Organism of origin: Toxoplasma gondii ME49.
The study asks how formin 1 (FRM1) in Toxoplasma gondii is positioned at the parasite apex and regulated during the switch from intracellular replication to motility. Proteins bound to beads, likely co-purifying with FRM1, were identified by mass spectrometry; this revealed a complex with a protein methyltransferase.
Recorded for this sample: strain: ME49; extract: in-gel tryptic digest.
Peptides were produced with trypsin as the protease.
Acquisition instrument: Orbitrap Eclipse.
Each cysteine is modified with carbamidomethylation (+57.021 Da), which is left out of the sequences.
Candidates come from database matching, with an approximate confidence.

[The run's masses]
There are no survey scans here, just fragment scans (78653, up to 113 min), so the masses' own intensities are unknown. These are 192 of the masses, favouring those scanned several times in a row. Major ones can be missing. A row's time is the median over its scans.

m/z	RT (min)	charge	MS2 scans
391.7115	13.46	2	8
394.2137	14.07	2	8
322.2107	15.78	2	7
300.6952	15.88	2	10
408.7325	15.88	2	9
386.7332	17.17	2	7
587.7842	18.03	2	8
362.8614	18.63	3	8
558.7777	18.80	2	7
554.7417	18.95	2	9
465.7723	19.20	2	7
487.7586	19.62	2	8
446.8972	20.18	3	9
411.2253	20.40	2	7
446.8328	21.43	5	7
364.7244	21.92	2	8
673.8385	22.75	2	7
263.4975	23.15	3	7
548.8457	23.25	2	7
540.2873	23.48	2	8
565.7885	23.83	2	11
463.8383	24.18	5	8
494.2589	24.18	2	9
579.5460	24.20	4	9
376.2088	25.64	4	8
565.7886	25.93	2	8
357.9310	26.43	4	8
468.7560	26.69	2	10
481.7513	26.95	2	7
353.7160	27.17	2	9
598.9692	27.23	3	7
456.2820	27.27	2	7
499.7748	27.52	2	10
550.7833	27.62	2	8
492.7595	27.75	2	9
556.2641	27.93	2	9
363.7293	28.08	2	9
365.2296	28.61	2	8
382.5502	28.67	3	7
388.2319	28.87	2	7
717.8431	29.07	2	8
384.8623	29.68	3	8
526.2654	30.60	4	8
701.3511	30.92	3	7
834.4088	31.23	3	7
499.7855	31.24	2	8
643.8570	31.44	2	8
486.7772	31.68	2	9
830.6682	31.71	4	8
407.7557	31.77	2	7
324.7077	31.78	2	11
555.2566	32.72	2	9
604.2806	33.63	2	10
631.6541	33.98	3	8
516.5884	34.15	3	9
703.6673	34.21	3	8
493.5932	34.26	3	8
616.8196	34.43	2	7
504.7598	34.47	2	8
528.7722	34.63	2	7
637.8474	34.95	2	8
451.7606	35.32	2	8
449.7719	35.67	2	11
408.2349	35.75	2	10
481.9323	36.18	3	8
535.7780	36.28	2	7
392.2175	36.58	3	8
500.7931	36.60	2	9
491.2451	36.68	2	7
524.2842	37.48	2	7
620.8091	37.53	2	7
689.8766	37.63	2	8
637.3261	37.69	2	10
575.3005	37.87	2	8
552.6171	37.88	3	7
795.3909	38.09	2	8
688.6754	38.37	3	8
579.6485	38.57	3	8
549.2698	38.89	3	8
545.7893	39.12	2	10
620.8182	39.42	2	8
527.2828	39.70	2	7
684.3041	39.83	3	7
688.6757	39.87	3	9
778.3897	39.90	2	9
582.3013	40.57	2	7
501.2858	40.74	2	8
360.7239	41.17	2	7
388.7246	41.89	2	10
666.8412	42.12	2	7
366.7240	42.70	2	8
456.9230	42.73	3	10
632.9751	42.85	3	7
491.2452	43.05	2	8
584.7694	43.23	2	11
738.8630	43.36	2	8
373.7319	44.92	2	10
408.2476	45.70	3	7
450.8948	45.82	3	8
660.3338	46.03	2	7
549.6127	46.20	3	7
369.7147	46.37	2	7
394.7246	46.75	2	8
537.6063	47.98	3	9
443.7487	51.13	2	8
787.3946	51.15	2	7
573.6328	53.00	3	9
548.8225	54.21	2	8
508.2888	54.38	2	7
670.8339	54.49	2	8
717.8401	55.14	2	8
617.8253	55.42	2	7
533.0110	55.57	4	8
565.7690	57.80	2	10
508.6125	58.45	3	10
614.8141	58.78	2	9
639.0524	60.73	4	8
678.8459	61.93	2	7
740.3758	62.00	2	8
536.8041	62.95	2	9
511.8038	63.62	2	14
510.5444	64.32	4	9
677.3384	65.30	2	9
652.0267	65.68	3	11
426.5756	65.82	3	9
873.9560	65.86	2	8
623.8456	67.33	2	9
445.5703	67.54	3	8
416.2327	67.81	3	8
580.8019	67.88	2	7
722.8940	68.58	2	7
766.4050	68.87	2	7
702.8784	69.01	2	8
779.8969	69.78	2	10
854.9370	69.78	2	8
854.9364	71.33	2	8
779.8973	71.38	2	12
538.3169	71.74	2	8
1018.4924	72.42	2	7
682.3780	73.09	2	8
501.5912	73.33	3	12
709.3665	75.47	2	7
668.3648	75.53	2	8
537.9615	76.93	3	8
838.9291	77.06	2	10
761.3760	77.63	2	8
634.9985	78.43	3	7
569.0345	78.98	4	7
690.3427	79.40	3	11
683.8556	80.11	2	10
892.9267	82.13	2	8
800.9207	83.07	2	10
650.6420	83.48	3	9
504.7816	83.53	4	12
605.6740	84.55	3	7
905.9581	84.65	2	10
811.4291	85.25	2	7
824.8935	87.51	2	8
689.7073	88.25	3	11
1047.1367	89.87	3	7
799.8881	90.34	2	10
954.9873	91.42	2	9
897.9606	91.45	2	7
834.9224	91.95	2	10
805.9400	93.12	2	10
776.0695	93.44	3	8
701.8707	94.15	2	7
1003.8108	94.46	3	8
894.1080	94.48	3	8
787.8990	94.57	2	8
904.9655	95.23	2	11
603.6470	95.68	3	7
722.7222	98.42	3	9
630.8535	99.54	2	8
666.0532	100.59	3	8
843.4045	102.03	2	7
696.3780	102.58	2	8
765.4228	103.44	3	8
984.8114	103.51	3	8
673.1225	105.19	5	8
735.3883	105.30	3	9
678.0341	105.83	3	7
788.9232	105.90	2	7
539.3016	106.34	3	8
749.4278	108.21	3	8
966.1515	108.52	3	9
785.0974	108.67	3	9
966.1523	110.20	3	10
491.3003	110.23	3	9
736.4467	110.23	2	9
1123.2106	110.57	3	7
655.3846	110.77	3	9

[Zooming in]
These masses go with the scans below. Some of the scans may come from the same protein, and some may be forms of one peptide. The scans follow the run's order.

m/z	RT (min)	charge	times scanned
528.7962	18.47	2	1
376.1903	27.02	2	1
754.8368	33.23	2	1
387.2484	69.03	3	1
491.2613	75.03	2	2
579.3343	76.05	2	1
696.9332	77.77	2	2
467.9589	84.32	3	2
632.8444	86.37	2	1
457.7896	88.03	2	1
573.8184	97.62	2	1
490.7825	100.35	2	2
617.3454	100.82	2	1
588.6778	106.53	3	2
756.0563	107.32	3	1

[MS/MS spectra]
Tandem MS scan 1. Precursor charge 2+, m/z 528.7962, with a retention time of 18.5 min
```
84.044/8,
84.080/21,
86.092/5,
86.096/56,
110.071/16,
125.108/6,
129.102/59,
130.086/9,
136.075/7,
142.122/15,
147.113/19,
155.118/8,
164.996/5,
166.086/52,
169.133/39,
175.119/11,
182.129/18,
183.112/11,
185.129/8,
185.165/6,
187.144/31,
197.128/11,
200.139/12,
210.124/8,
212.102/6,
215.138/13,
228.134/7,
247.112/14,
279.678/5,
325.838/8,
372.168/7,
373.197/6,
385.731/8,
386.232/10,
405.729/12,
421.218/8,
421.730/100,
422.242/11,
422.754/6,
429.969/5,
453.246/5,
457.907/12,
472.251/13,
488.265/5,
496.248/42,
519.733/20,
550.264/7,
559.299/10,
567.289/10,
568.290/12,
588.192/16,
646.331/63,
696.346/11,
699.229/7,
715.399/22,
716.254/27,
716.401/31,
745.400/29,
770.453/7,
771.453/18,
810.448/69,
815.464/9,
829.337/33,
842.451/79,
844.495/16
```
Fragment annotation: 147.113 is y1 +K, 422.242 is y3 +FQ, 559.299 is y4 +H, 646.331 is y5 +S, 745.400 is y6 +V, 842.451 is y7 +P, 421.730 is y7²⁺, 472.251 is y8²⁺ +T, 215.138 is b2 +LT, 129.102 is y1-H2O, 130.086 is y1-NH3, 197.128 is b2-H2O, 187.144 is a2, 372.168 is internal-SHF, 421.218 is internal-PVSH, 568.290 is internal-PVSHF, 696.346 is internal-PVSHFQ, 84.044 is imm(Q-NH3), 84.080 is imm(K-NH3), 86.096 is imm(L/I), 110.071 is imm(H)
Call: LTPVSHFQK
Confidence: 99%
From: Flavodoxin domain-containing protein (TGME49_249320, A0A125YFL0)

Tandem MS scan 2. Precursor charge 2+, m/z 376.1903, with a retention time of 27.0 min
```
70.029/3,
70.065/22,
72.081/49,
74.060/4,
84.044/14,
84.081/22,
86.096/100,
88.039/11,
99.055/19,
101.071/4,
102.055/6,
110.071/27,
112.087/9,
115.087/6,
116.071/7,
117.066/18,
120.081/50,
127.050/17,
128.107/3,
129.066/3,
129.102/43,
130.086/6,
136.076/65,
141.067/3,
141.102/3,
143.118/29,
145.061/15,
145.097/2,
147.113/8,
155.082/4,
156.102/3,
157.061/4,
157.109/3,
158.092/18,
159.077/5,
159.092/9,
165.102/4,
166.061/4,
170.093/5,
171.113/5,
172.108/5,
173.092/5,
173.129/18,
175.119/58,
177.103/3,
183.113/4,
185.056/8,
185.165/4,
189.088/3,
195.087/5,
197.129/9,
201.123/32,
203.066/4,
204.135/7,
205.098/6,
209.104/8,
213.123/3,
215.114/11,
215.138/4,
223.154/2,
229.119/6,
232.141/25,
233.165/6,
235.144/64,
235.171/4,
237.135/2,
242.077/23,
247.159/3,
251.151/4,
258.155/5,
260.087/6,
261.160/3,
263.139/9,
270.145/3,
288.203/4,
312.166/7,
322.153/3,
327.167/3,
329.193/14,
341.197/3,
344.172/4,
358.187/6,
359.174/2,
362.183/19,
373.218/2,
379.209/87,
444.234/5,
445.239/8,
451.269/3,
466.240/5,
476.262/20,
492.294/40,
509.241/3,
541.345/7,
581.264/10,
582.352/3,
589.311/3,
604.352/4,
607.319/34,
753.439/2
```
Fragment annotation: 175.119 is y1 +R, 232.141 is y2 +G, 379.209 is y3 +F, 492.294 is y4 +I, 607.319 is y5 +D, 145.061 is b2 +GS, 260.087 is b3 +D, 157.109 is y1-H2O, 158.092 is y1-NH3, 215.114 is y2-NH3, 362.183 is y3-NH3, 589.311 is y5-H2O, 127.050 is b2-H2O, 242.077 is b3-H2O, 117.066 is a2, 177.103 is internal-FG-CO, 185.056 is internal-SD-H2O, 201.123 is internal-DI-CO, 203.066 is internal-SD, 205.098 is internal-FG, 229.119 is internal-DI, 233.165 is internal-IF-CO, 261.160 is internal-IF, 86.096 is imm(L/I), 88.039 is imm(D), 112.087 is imm(R-NH3), 120.081 is imm(F)
Call: GSDIFGR
Confidence: 85%
Other contenders: something else (15%)
From: Flavodoxin domain-containing protein (TGME49_249320, A0A125YFL0)

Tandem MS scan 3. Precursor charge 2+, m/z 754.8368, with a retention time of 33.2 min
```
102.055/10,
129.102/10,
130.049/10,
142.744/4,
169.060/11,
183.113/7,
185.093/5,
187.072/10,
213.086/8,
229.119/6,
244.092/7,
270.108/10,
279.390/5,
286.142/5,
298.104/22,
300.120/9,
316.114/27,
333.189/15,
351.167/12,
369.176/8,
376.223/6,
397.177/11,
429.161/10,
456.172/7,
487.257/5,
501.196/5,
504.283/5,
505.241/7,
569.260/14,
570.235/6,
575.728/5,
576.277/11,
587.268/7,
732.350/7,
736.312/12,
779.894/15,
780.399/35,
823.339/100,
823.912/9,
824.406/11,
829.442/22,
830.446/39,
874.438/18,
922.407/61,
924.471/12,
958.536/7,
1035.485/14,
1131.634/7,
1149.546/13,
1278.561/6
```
Fragment annotation: 333.189 is y3 +ASR, 505.241 is y5 +GD, 576.277 is y6 +A, 736.312 is y7 +C, 823.339 is y8 +S, 922.407 is y9 +V, 1035.485 is y10 +L, 1149.546 is y11 +N, 1278.561 is y12 +E, 587.268 is b5, 213.086 is b2-H2O, 456.172 is b4-H2O, 569.260 is b5-H2O, 570.235 is b5-NH3, 102.055 is a1, 244.092 is internal-EN
Call: ETENLVSCAGDASR
Confidence: 99%
From: Flavodoxin domain-containing protein (TGME49_249320, A0A125YFL0)
Probably mixed in: EGEVVTSPSDEATKPVEQQTK/3 at m/z 753.70, with 187.072 is b2, 316.114 is b3, 376.223 is y3, 504.283 is y4, 829.442 is y7

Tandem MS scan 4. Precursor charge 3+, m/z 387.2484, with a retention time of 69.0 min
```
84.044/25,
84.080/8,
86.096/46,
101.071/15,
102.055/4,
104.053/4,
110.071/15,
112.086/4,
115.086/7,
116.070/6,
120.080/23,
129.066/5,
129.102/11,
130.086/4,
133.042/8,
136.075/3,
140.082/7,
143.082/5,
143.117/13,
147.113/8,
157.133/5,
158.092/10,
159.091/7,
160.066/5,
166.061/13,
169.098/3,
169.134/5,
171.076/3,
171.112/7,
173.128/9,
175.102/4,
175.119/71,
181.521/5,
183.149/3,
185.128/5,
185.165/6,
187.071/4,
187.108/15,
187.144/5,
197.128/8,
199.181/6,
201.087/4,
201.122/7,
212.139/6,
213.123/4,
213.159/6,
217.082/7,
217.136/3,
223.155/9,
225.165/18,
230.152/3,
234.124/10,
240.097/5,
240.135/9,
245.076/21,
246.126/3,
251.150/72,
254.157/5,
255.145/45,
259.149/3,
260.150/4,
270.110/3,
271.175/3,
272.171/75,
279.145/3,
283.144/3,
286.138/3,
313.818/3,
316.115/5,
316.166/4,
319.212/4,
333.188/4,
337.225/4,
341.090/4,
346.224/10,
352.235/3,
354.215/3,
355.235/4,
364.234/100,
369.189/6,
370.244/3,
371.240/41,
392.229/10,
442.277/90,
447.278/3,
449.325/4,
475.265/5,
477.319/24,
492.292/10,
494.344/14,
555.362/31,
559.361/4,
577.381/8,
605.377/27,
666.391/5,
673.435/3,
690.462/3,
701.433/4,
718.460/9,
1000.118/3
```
Fragment annotation: 175.119 is y1 +R, 272.171 is y2 +P, 371.240 is y3 +V, 442.277 is y4 +A, 555.362 is y5 +L, 251.150 is b2 +IH, 364.234 is b3 +L, 477.319 is b4 +L, 605.377 is b5 +Q, 718.460 is b6 +L, 158.092 is y1-NH3, 255.145 is y2-NH3, 354.215 is y3-NH3, 666.391 is y6-NH3, 346.224 is b3-H2O, 701.433 is b6-NH3, 223.155 is a2, 449.325 is a4, 577.381 is a5, 690.462 is a6, 143.117 is internal-AV-CO, 157.133 is internal-LA-CO, 169.134 is internal-VP-CO, 171.112 is internal-AV, 185.128 is internal-LA, 197.128 is internal-VP, 355.235 is internal-LLQ, 492.292 is internal-HLLQ, 84.044 is imm(Q-NH3), 86.096 is imm(L/I), 101.071 is imm(Q), 110.071 is imm(H), 112.086 is imm(R-NH3)
Call: IHLLQLAVPR
Confidence: 99%
From: Flavodoxin domain-containing protein (TGME49_249320, A0A125YFL0)

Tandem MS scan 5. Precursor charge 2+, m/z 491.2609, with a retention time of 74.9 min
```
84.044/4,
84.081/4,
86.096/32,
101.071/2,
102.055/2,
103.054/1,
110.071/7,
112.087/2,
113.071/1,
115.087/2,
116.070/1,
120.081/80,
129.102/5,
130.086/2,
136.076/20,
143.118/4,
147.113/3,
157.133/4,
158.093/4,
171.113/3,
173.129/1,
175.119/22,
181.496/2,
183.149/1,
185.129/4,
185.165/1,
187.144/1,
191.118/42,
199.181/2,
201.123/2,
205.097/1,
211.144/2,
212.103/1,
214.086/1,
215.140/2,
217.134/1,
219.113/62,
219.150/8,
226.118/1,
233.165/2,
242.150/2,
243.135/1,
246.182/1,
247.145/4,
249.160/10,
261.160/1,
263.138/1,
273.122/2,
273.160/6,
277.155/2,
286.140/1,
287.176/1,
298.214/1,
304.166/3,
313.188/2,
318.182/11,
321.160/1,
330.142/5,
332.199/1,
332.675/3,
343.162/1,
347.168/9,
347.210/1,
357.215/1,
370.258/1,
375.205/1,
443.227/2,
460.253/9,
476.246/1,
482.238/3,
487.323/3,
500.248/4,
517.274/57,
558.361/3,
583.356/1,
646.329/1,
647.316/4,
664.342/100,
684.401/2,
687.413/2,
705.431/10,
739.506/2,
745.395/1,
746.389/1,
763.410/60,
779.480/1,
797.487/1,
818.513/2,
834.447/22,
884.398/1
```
Fragment annotation: 175.119 is y1 +R, 347.168 is y3 +GD, 460.253 is y4 +L, 517.274 is y5 +G, 664.342 is y6 +F, 332.675 is y6²⁺, 763.410 is y7 +V, 834.447 is y8 +A, 219.113 is b2 +FA, 318.182 is b3 +V, 158.093 is y1-NH3, 273.122 is y2-NH3, 330.142 is y3-NH3, 443.227 is y4-NH3, 500.248 is y5-NH3, 646.329 is y6-H2O, 647.316 is y6-NH3, 745.395 is y7-H2O, 746.389 is y7-NH3, 191.118 is a2, 143.118 is internal-AV-CO, 171.113 is internal-AV, 205.097 is internal-FG, 219.150 is internal-VF-CO, 247.145 is internal-VF, 286.140 is internal-LGD, 304.166 is internal-VFG, 343.162 is internal-GLGD, 375.205 is internal-AVFG, 86.096 is imm(L/I), 112.087 is imm(R-NH3), 120.081 is imm(F)
Call: FAVFGLGDR
Confidence: 99%
From: Flavodoxin domain-containing protein (TGME49_249320, A0A125YFL0)

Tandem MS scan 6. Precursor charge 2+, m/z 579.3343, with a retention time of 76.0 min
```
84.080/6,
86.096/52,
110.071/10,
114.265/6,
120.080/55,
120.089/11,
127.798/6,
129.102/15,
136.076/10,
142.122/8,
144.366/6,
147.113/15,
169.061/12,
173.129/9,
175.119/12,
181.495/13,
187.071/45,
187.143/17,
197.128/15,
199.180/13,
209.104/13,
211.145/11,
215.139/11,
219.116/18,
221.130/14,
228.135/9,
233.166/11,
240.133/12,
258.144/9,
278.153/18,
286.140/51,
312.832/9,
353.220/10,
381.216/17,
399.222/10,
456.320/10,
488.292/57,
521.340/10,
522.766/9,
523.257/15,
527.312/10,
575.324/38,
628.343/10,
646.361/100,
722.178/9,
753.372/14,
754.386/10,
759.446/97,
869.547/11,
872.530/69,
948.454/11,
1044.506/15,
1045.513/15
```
Fragment annotation: 147.113 is y1 +K, 278.153 is y2 +M, 488.292 is y4 +PL, 575.324 is y5 +S, 646.361 is y6 +A, 759.446 is y7 +L, 872.530 is y8 +L, 187.071 is b2 +EG, 286.140 is b3 +V, 399.222 is b4 +L, 129.102 is y1-H2O, 169.061 is b2-H2O, 381.216 is b4-H2O, 258.144 is a3, 211.145 is internal-PL, 84.080 is imm(K-NH3), 86.096 is imm(L/I)
Call: EGVLLASPLMK
Confidence: 99%
From: Flavodoxin domain-containing protein (TGME49_249320, A0A125YFL0)

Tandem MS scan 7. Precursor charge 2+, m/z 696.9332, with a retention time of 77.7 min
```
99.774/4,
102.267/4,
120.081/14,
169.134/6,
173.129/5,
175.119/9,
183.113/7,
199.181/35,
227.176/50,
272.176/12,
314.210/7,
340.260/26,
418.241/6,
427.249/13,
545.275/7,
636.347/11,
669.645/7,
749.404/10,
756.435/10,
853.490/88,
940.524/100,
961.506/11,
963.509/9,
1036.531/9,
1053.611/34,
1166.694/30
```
Fragment annotation: 175.119 is y1 +R, 756.435 is y8, 853.490 is y9 +P, 427.249 is y9²⁺, 940.524 is y10 +S, 1053.611 is y11 +I, 1166.694 is y12 +L, 227.176 is b2 +LI, 340.260 is b3 +L, 418.241 is y9-H2O²⁺, 199.181 is a2, 314.210 is internal-LIS
Call: LILISPGTGVAPVR
Confidence: 90%
From: Flavodoxin domain-containing protein (TGME49_249320, A0A125YFL0)

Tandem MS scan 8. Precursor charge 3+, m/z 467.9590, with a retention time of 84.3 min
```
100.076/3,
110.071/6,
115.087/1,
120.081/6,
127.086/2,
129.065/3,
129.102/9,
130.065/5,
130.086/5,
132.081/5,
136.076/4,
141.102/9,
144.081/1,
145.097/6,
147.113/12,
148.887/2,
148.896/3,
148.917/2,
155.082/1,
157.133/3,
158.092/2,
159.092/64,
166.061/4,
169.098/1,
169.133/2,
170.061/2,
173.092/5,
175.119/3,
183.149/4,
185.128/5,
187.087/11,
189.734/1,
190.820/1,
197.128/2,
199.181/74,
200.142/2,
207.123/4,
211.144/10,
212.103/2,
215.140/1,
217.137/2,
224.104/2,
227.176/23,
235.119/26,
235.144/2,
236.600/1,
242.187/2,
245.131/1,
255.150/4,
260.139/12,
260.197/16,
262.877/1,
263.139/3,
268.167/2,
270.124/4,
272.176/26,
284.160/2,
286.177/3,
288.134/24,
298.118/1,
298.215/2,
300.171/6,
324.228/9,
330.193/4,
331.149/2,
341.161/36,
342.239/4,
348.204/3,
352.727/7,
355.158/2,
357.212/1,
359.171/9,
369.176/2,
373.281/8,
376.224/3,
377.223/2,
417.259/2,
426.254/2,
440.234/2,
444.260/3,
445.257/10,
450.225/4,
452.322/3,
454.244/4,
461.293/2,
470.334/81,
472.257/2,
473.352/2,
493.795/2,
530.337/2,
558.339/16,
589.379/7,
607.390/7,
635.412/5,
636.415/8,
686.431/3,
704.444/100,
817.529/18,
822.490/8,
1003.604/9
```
Fragment annotation: 147.113 is y1 +K, 260.197 is y2 +L, 373.281 is y3 +L, 470.334 is y4 +P, 607.390 is y5 +H, 704.444 is y6 +P, 352.727 is y6²⁺, 817.529 is y7 +I, 1003.604 is y8 +W, 227.176 is b2 +LL, 298.215 is b3 +A, 129.102 is y1-H2O, 130.086 is y1-NH3, 242.187 is y2-H2O, 452.322 is y4-H2O, 493.795 is y8-NH3²⁺, 199.181 is a2, 145.097 is internal-AT-CO, 155.082 is internal-AT-H2O, 157.133 is internal-LA-CO, 173.092 is internal-AT, 183.149 is internal-IP-CO, 185.128 is internal-LA, 207.123 is internal-PH-CO, 211.144 is internal-IP, 235.119 is internal-PH, 260.139 is internal-TW-CO, 268.167 is internal-LAT-H2O, 270.124 is internal-TW-H2O, 272.176 is internal-WI-CO, 286.177 is internal-LAT, 288.134 is internal-TW, 300.171 is internal-WI, 324.228 is internal-PLL, 341.161 is internal-ATW-H2O, 348.204 is internal-IPH, 359.171 is internal-ATW, 445.257 is internal-IPHP, 472.257 is internal-LATW, 558.339 is internal-PHPLL, 110.071 is imm(H), 159.092 is imm(W)
Call: LLATWIPHPLLK
Confidence: 99%
From: Flavodoxin domain-containing protein (TGME49_249320, A0A125YFL0)

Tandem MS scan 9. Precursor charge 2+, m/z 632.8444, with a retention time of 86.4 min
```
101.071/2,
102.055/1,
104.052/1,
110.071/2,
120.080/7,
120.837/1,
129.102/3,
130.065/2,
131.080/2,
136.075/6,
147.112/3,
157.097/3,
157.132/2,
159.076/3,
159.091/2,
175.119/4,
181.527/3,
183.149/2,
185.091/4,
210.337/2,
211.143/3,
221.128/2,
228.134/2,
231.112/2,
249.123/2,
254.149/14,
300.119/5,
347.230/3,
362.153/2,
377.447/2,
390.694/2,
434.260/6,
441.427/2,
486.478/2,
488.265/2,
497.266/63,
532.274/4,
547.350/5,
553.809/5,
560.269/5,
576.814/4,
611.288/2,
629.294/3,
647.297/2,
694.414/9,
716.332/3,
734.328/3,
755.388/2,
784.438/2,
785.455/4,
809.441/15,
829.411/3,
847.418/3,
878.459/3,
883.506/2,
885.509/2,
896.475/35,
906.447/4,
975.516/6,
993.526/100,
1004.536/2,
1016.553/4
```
Fragment annotation: 147.112 is y1 +K, 347.230 is y3 +SL, 434.260 is y4 +S, 547.350 is y5 +L, 694.414 is y6 +F, 809.441 is y7 +D, 896.475 is y8 +S, 993.526 is y9 +P, 497.266 is y9²⁺, 553.809 is y10²⁺ +L, 159.076 is b2 +AS, 129.102 is y1-H2O, 878.459 is y8-H2O, 975.516 is y9-H2O, 488.265 is y9-H2O²⁺, 254.149 is b3-H2O, 131.080 is a2, 157.097 is internal-PS-CO, 183.149 is internal-LP-CO, 185.091 is internal-PS, 211.143 is internal-LP, 300.119 is internal-PSD, 560.269 is internal-PSDFL, 120.080 is imm(F)
Call: ASLPSDFLSSLK
Confidence: 99%
From: Flavodoxin domain-containing protein (TGME49_249320, A0A125YFL0)

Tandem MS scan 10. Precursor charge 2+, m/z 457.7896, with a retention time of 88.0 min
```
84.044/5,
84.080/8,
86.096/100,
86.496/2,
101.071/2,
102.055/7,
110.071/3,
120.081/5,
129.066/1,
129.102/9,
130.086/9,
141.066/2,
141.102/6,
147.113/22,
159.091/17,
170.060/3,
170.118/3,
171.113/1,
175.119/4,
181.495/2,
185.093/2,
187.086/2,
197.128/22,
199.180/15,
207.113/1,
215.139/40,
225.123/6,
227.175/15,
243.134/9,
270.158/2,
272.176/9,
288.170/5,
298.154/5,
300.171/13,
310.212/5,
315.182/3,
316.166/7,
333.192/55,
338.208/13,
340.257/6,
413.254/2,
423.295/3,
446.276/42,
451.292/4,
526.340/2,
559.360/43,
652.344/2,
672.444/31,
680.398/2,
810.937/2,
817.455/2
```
Fragment annotation: 147.113 is y1 +K, 333.192 is y2 +W, 446.276 is y3 +L, 559.360 is y4 +L, 672.444 is y5 +L, 243.134 is b2 +EL, 129.102 is y1-H2O, 130.086 is y1-NH3, 315.182 is y2-H2O, 316.166 is y2-NH3, 225.123 is b2-H2O, 338.208 is b3-H2O, 451.292 is b4-H2O, 102.055 is a1, 215.139 is a2, 199.180 is internal-LL-CO, 227.175 is internal-LL, 272.176 is internal-LW-CO, 300.171 is internal-LW, 340.257 is internal-LLL, 413.254 is internal-LLW, 526.340 is internal-LLLW, 84.044 is imm(E-H2O), 84.080 is imm(K-NH3), 86.096 is imm(L/I), 159.091 is imm(W)
Call: ELLLLWK
Confidence: 99%
From: Flavodoxin domain-containing protein (TGME49_249320, A0A125YFL0)

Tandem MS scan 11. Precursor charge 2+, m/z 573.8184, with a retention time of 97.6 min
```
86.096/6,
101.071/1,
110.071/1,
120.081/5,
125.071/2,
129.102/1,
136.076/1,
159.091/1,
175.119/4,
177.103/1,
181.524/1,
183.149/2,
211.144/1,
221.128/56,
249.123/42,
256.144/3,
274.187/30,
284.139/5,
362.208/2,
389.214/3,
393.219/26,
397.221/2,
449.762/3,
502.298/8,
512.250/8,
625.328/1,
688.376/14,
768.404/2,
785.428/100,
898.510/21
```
Fragment annotation: 175.119 is y1 +R, 274.187 is y2 +V, 389.214 is y3 +D, 502.298 is y4 +L, 688.376 is y5 +W, 785.428 is y6 +P, 393.219 is y6²⁺, 898.510 is y7 +L, 449.762 is y7²⁺, 249.123 is b2 +TF, 362.208 is b3 +L, 768.404 is y6-NH3, 221.128 is a2, 183.149 is internal-LP-CO, 211.144 is internal-LP, 256.144 is internal-PW-CO, 284.139 is internal-PW, 397.221 is internal-LPW, 512.250 is internal-PWLD, 86.096 is imm(L/I), 120.081 is imm(F), 159.091 is imm(W)
Call: TFLPWLDVR
Confidence: 99%
From: Flavodoxin domain-containing protein (TGME49_249320, A0A125YFL0)

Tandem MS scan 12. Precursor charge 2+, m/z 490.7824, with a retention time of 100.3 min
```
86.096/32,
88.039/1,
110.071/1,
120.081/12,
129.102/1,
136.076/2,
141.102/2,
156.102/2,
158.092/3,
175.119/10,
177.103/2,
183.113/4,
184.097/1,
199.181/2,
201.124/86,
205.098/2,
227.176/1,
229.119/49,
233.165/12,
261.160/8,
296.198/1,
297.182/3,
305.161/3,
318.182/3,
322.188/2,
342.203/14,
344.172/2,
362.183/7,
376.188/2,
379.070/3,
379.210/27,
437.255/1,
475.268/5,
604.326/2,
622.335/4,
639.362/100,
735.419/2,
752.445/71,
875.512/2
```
Fragment annotation: 175.119 is y1 +R, 322.188 is y2 +F, 379.210 is y3 +G, 639.362 is y5 +FL, 752.445 is y6 +L, 229.119 is b2 +DL, 342.203 is b3 +L, 158.092 is y1-NH3, 305.161 is y2-NH3, 362.183 is y3-NH3, 475.268 is y4-NH3, 622.335 is y5-NH3, 735.419 is y6-NH3, 88.039 is a1, 201.124 is a2, 177.103 is internal-GF-CO, 199.181 is internal-LL-CO, 205.098 is internal-GF, 227.176 is internal-LL, 233.165 is internal-LF-CO, 261.160 is internal-LF, 318.182 is internal-FLG, 86.096 is imm(L/I), 120.081 is imm(F)
Call: DLLFLGFR
Confidence: 99%
From: Flavodoxin domain-containing protein (TGME49_249320, A0A125YFL0)

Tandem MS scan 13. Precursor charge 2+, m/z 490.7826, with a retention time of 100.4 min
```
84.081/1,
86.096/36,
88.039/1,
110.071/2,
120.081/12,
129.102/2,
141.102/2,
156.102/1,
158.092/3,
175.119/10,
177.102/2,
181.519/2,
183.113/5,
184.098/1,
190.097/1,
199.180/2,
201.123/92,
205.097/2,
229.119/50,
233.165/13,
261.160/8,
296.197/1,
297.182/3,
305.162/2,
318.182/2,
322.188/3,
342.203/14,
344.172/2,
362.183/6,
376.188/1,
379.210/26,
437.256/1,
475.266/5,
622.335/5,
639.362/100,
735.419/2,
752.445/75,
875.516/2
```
The same precursor as scan 12 and at about the same time. Shared peaks include scan 12's b2, b3, y1, y2, y3, y5 and y6.
Fragment annotation: 175.119 is y1 +R, 322.188 is y2 +F, 379.210 is y3 +G, 639.362 is y5 +FL, 752.445 is y6 +L, 229.119 is b2 +DL, 342.203 is b3 +L, 158.092 is y1-NH3, 305.162 is y2-NH3, 362.183 is y3-NH3, 475.266 is y4-NH3, 622.335 is y5-NH3, 735.419 is y6-NH3, 88.039 is a1, 201.123 is a2, 177.102 is internal-GF-CO, 205.097 is internal-GF, 233.165 is internal-LF-CO, 261.160 is internal-LF, 318.182 is internal-FLG, 86.096 is imm(L/I), 120.081 is imm(F)
Call: DLLFLGFR
Confidence: 99%
From: Flavodoxin domain-containing protein (TGME49_249320, A0A125YFL0)

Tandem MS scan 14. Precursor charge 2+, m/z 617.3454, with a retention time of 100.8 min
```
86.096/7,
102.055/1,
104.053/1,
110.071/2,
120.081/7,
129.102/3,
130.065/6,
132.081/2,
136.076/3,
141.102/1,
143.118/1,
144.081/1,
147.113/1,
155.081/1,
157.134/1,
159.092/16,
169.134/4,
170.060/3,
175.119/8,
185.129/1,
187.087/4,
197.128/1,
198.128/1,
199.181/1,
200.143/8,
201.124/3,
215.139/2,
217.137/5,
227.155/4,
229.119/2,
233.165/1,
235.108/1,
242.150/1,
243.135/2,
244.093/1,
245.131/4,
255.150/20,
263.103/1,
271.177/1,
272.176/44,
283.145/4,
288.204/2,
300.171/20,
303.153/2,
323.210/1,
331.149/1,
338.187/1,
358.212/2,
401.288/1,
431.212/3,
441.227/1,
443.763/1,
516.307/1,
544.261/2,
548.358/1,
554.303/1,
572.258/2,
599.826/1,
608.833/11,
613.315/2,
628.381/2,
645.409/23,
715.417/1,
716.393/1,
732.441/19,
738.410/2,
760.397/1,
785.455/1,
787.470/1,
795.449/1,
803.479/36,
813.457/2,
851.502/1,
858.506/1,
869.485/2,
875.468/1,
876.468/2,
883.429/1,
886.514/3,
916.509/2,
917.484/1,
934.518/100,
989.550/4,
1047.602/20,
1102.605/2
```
Fragment annotation: 175.119 is y1 +R, 288.204 is y2 +L, 401.288 is y3 +L, 548.358 is y4 +F, 645.409 is y5 +P, 323.210 is y5²⁺, 732.441 is y6 +S, 803.479 is y7 +A, 934.518 is y8 +M, 1047.602 is y9 +L, 300.171 is b2 +WL, 431.212 is b3 +M, 271.177 is y2-NH3, 628.381 is y5-NH3, 715.417 is y6-NH3, 358.212 is y6-NH3²⁺, 916.509 is y8-H2O, 272.176 is a2, 608.833 is precursor-NH3²⁺, 217.137 is internal-LM-CO, 245.131 is internal-LM, 86.096 is imm(L/I), 104.053 is imm(M), 120.081 is imm(F), 159.092 is imm(W)
Call: WLMASPFLLR
Confidence: 99%
From: Flavodoxin domain-containing protein (TGME49_249320, A0A125YFL0)

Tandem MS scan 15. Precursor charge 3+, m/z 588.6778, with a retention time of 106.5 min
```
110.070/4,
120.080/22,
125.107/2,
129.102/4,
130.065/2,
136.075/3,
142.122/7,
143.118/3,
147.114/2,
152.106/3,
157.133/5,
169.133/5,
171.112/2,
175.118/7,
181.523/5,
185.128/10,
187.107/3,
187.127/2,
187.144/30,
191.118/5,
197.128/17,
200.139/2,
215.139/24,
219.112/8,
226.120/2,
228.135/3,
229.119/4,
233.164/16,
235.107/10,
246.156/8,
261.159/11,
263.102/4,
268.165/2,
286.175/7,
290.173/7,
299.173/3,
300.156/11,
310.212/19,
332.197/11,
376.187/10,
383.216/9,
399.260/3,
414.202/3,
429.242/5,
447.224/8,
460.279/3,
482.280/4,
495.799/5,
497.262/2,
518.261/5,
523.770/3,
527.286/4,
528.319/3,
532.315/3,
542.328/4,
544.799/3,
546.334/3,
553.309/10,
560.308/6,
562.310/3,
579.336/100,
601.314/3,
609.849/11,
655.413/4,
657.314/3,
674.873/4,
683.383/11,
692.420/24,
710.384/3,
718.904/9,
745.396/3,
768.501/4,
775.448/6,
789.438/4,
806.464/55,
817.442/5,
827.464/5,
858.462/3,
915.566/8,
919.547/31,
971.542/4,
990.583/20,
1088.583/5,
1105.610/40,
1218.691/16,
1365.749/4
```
Fragment annotation: 175.118 is y1 +R, 246.156 is y2 +A, 383.216 is y3 +H, 482.280 is y4 +V, 579.336 is y5 +P, 290.173 is y5²⁺, 692.420 is y6 +L, 806.464 is y7 +N, 919.547 is y8 +L, 460.279 is y8²⁺, 990.583 is y9 +A, 495.799 is y9²⁺, 1105.610 is y10 +D, 553.309 is y10²⁺, 1218.691 is y11 +L, 609.849 is y11²⁺, 1365.749 is y12 +F, 683.383 is y12²⁺, 718.904 is y13²⁺ +A, 775.448 is y14²⁺ +L, 215.139 is b2 +LT, 399.260 is b4 +LA, 546.334 is b5 +F, 562.310 is y5-NH3, 789.438 is y7-NH3, 1088.583 is y10-NH3, 544.799 is y10-NH3²⁺, 674.873 is y12-NH3²⁺, 710.384 is y13-NH3²⁺, 197.128 is b2-H2O, 310.212 is b3-H2O, 528.319 is b5-H2O, 827.464 is b8-H2O, 187.144 is a2, 157.133 is internal-LA-CO, 185.128 is internal-LA, 191.118 is internal-AF-CO, 200.139 is internal-LN-CO, 219.112 is internal-AF, 228.135 is internal-LN, 229.119 is internal-LD, 233.164 is internal-FL-CO, 261.159 is internal-FL, 268.165 is internal-TLA-H2O, 286.175 is internal-TLA, 299.173 is internal-ALN, 300.156 is internal-LDA, 332.197 is internal-LAF, 376.187 is internal-FLD, 414.202 is internal-DALN, 447.224 is internal-AFLD, 110.070 is imm(H), 120.080 is imm(F)
Call: LTLAFLDALNLPVHAR
Confidence: 99%
From: Flavodoxin domain-containing protein (TGME49_249320, A0A125YFL0)

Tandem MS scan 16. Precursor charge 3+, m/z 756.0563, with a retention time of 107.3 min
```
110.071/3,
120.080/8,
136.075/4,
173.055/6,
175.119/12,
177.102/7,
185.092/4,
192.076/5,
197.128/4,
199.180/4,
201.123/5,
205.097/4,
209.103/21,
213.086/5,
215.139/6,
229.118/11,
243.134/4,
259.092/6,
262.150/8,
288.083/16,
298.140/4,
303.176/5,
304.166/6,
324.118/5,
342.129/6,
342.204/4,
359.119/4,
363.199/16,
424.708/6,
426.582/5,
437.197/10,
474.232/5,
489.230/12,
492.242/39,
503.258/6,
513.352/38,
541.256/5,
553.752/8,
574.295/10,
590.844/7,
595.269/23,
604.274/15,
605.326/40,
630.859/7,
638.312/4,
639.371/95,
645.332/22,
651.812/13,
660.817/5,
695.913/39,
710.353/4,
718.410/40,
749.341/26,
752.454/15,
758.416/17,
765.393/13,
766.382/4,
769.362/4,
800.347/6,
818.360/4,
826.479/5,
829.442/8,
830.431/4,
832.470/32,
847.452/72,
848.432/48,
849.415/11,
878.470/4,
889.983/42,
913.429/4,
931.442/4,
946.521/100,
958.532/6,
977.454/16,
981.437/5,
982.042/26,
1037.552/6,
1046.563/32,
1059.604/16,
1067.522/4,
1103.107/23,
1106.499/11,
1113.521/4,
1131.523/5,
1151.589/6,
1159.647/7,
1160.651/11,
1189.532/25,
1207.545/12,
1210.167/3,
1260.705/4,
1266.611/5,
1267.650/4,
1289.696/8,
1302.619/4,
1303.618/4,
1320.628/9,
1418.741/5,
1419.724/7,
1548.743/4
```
Fragment annotation: 175.119 is y1 +R, 262.150 is y2 +S, 363.199 is y3 +T, 492.242 is y4 +E, 605.326 is y5 +L, 718.410 is y6 +I, 847.452 is y7 +E, 946.521 is y8 +V, 1059.604 is y9 +L, 1160.651 is y10 +T, 1289.696 is y11 +E, 1418.741 is y12 +E, 209.103 is b2 +AH, 437.197 is b4 +PM, 749.341 is b7 +PSQ, 424.708 is b8²⁺ +V, 977.454 is b9 +E, 489.230 is b9²⁺, 1106.499 is b10 +E, 553.752 is b10²⁺, 1207.545 is b11 +T, 604.274 is b11²⁺, 1320.628 is b12 +L, 660.817 is b12²⁺, 710.353 is b13²⁺ +V, 1548.743 is b14 +E, 474.232 is y4-H2O, 829.442 is y7-H2O, 830.431 is y7-NH3, 1189.532 is b11-H2O, 595.269 is b11-H2O²⁺, 1302.619 is b12-H2O, 651.812 is b12-H2O²⁺, 185.092 is internal-PS, 197.128 is internal-TL-H2O, 201.123 is internal-VE-CO, 215.139 is internal-TL, 229.118 is internal-VE, 243.134 is internal-EI, 259.092 is internal-EE, 342.204 is internal-LVE, 110.071 is imm(H), 1303.618 is b12-H2O 13C
Call: AHPMPSQVEETLVEILETSR
Confidence: 90%
From: Flavodoxin domain-containing protein (TGME49_249320, A0A125YFL0)

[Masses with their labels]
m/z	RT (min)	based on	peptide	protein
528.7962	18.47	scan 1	LTPVSHFQK	Flavodoxin domain-containing protein (A0A125YFL0)
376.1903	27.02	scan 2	GSDIFGR	Flavodoxin domain-containing protein (A0A125YFL0)
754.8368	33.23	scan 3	ETENLVSCAGDASR	Flavodoxin domain-containing protein (A0A125YFL0)
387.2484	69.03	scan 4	IHLLQLAVPR	Flavodoxin domain-containing protein (A0A125YFL0)
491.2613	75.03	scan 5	FAVFGLGDR	Flavodoxin domain-containing protein (A0A125YFL0)
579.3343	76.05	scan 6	EGVLLASPLMK	Flavodoxin domain-containing protein (A0A125YFL0)
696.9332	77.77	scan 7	LILISPGTGVAPVR	Flavodoxin domain-containing protein (A0A125YFL0)
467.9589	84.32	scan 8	LLATWIPHPLLK	Flavodoxin domain-containing protein (A0A125YFL0)
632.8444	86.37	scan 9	ASLPSDFLSSLK	Flavodoxin domain-containing protein (A0A125YFL0)
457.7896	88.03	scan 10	ELLLLWK	Flavodoxin domain-containing protein (A0A125YFL0)
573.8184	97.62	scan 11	TFLPWLDVR	Flavodoxin domain-containing protein (A0A125YFL0)
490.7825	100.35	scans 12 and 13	DLLFLGFR	Flavodoxin domain-containing protein (A0A125YFL0)
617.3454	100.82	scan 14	WLMASPFLLR	Flavodoxin domain-containing protein (A0A125YFL0)
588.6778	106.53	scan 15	LTLAFLDALNLPVHAR	Flavodoxin domain-containing protein (A0A125YFL0)
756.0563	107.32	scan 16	AHPMPSQVEETLVEILETSR	Flavodoxin domain-containing protein (A0A125YFL0)

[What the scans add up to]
- Scans 1, 2, 3, 4, 5, 6, 7, 8, 9, 10, 11, 12, 13, 14, 15 and 16: 15 peptides of Flavodoxin domain-containing protein (TGME49_249320, A0A125YFL0). These scans cover residues 135-141, 232-252, 378-388, 407-413, 420-438, 486-501, 568-579, 704-717, 726-735, 828-841, 890-897, 911-919 and 982-1001 of its 1027 residues.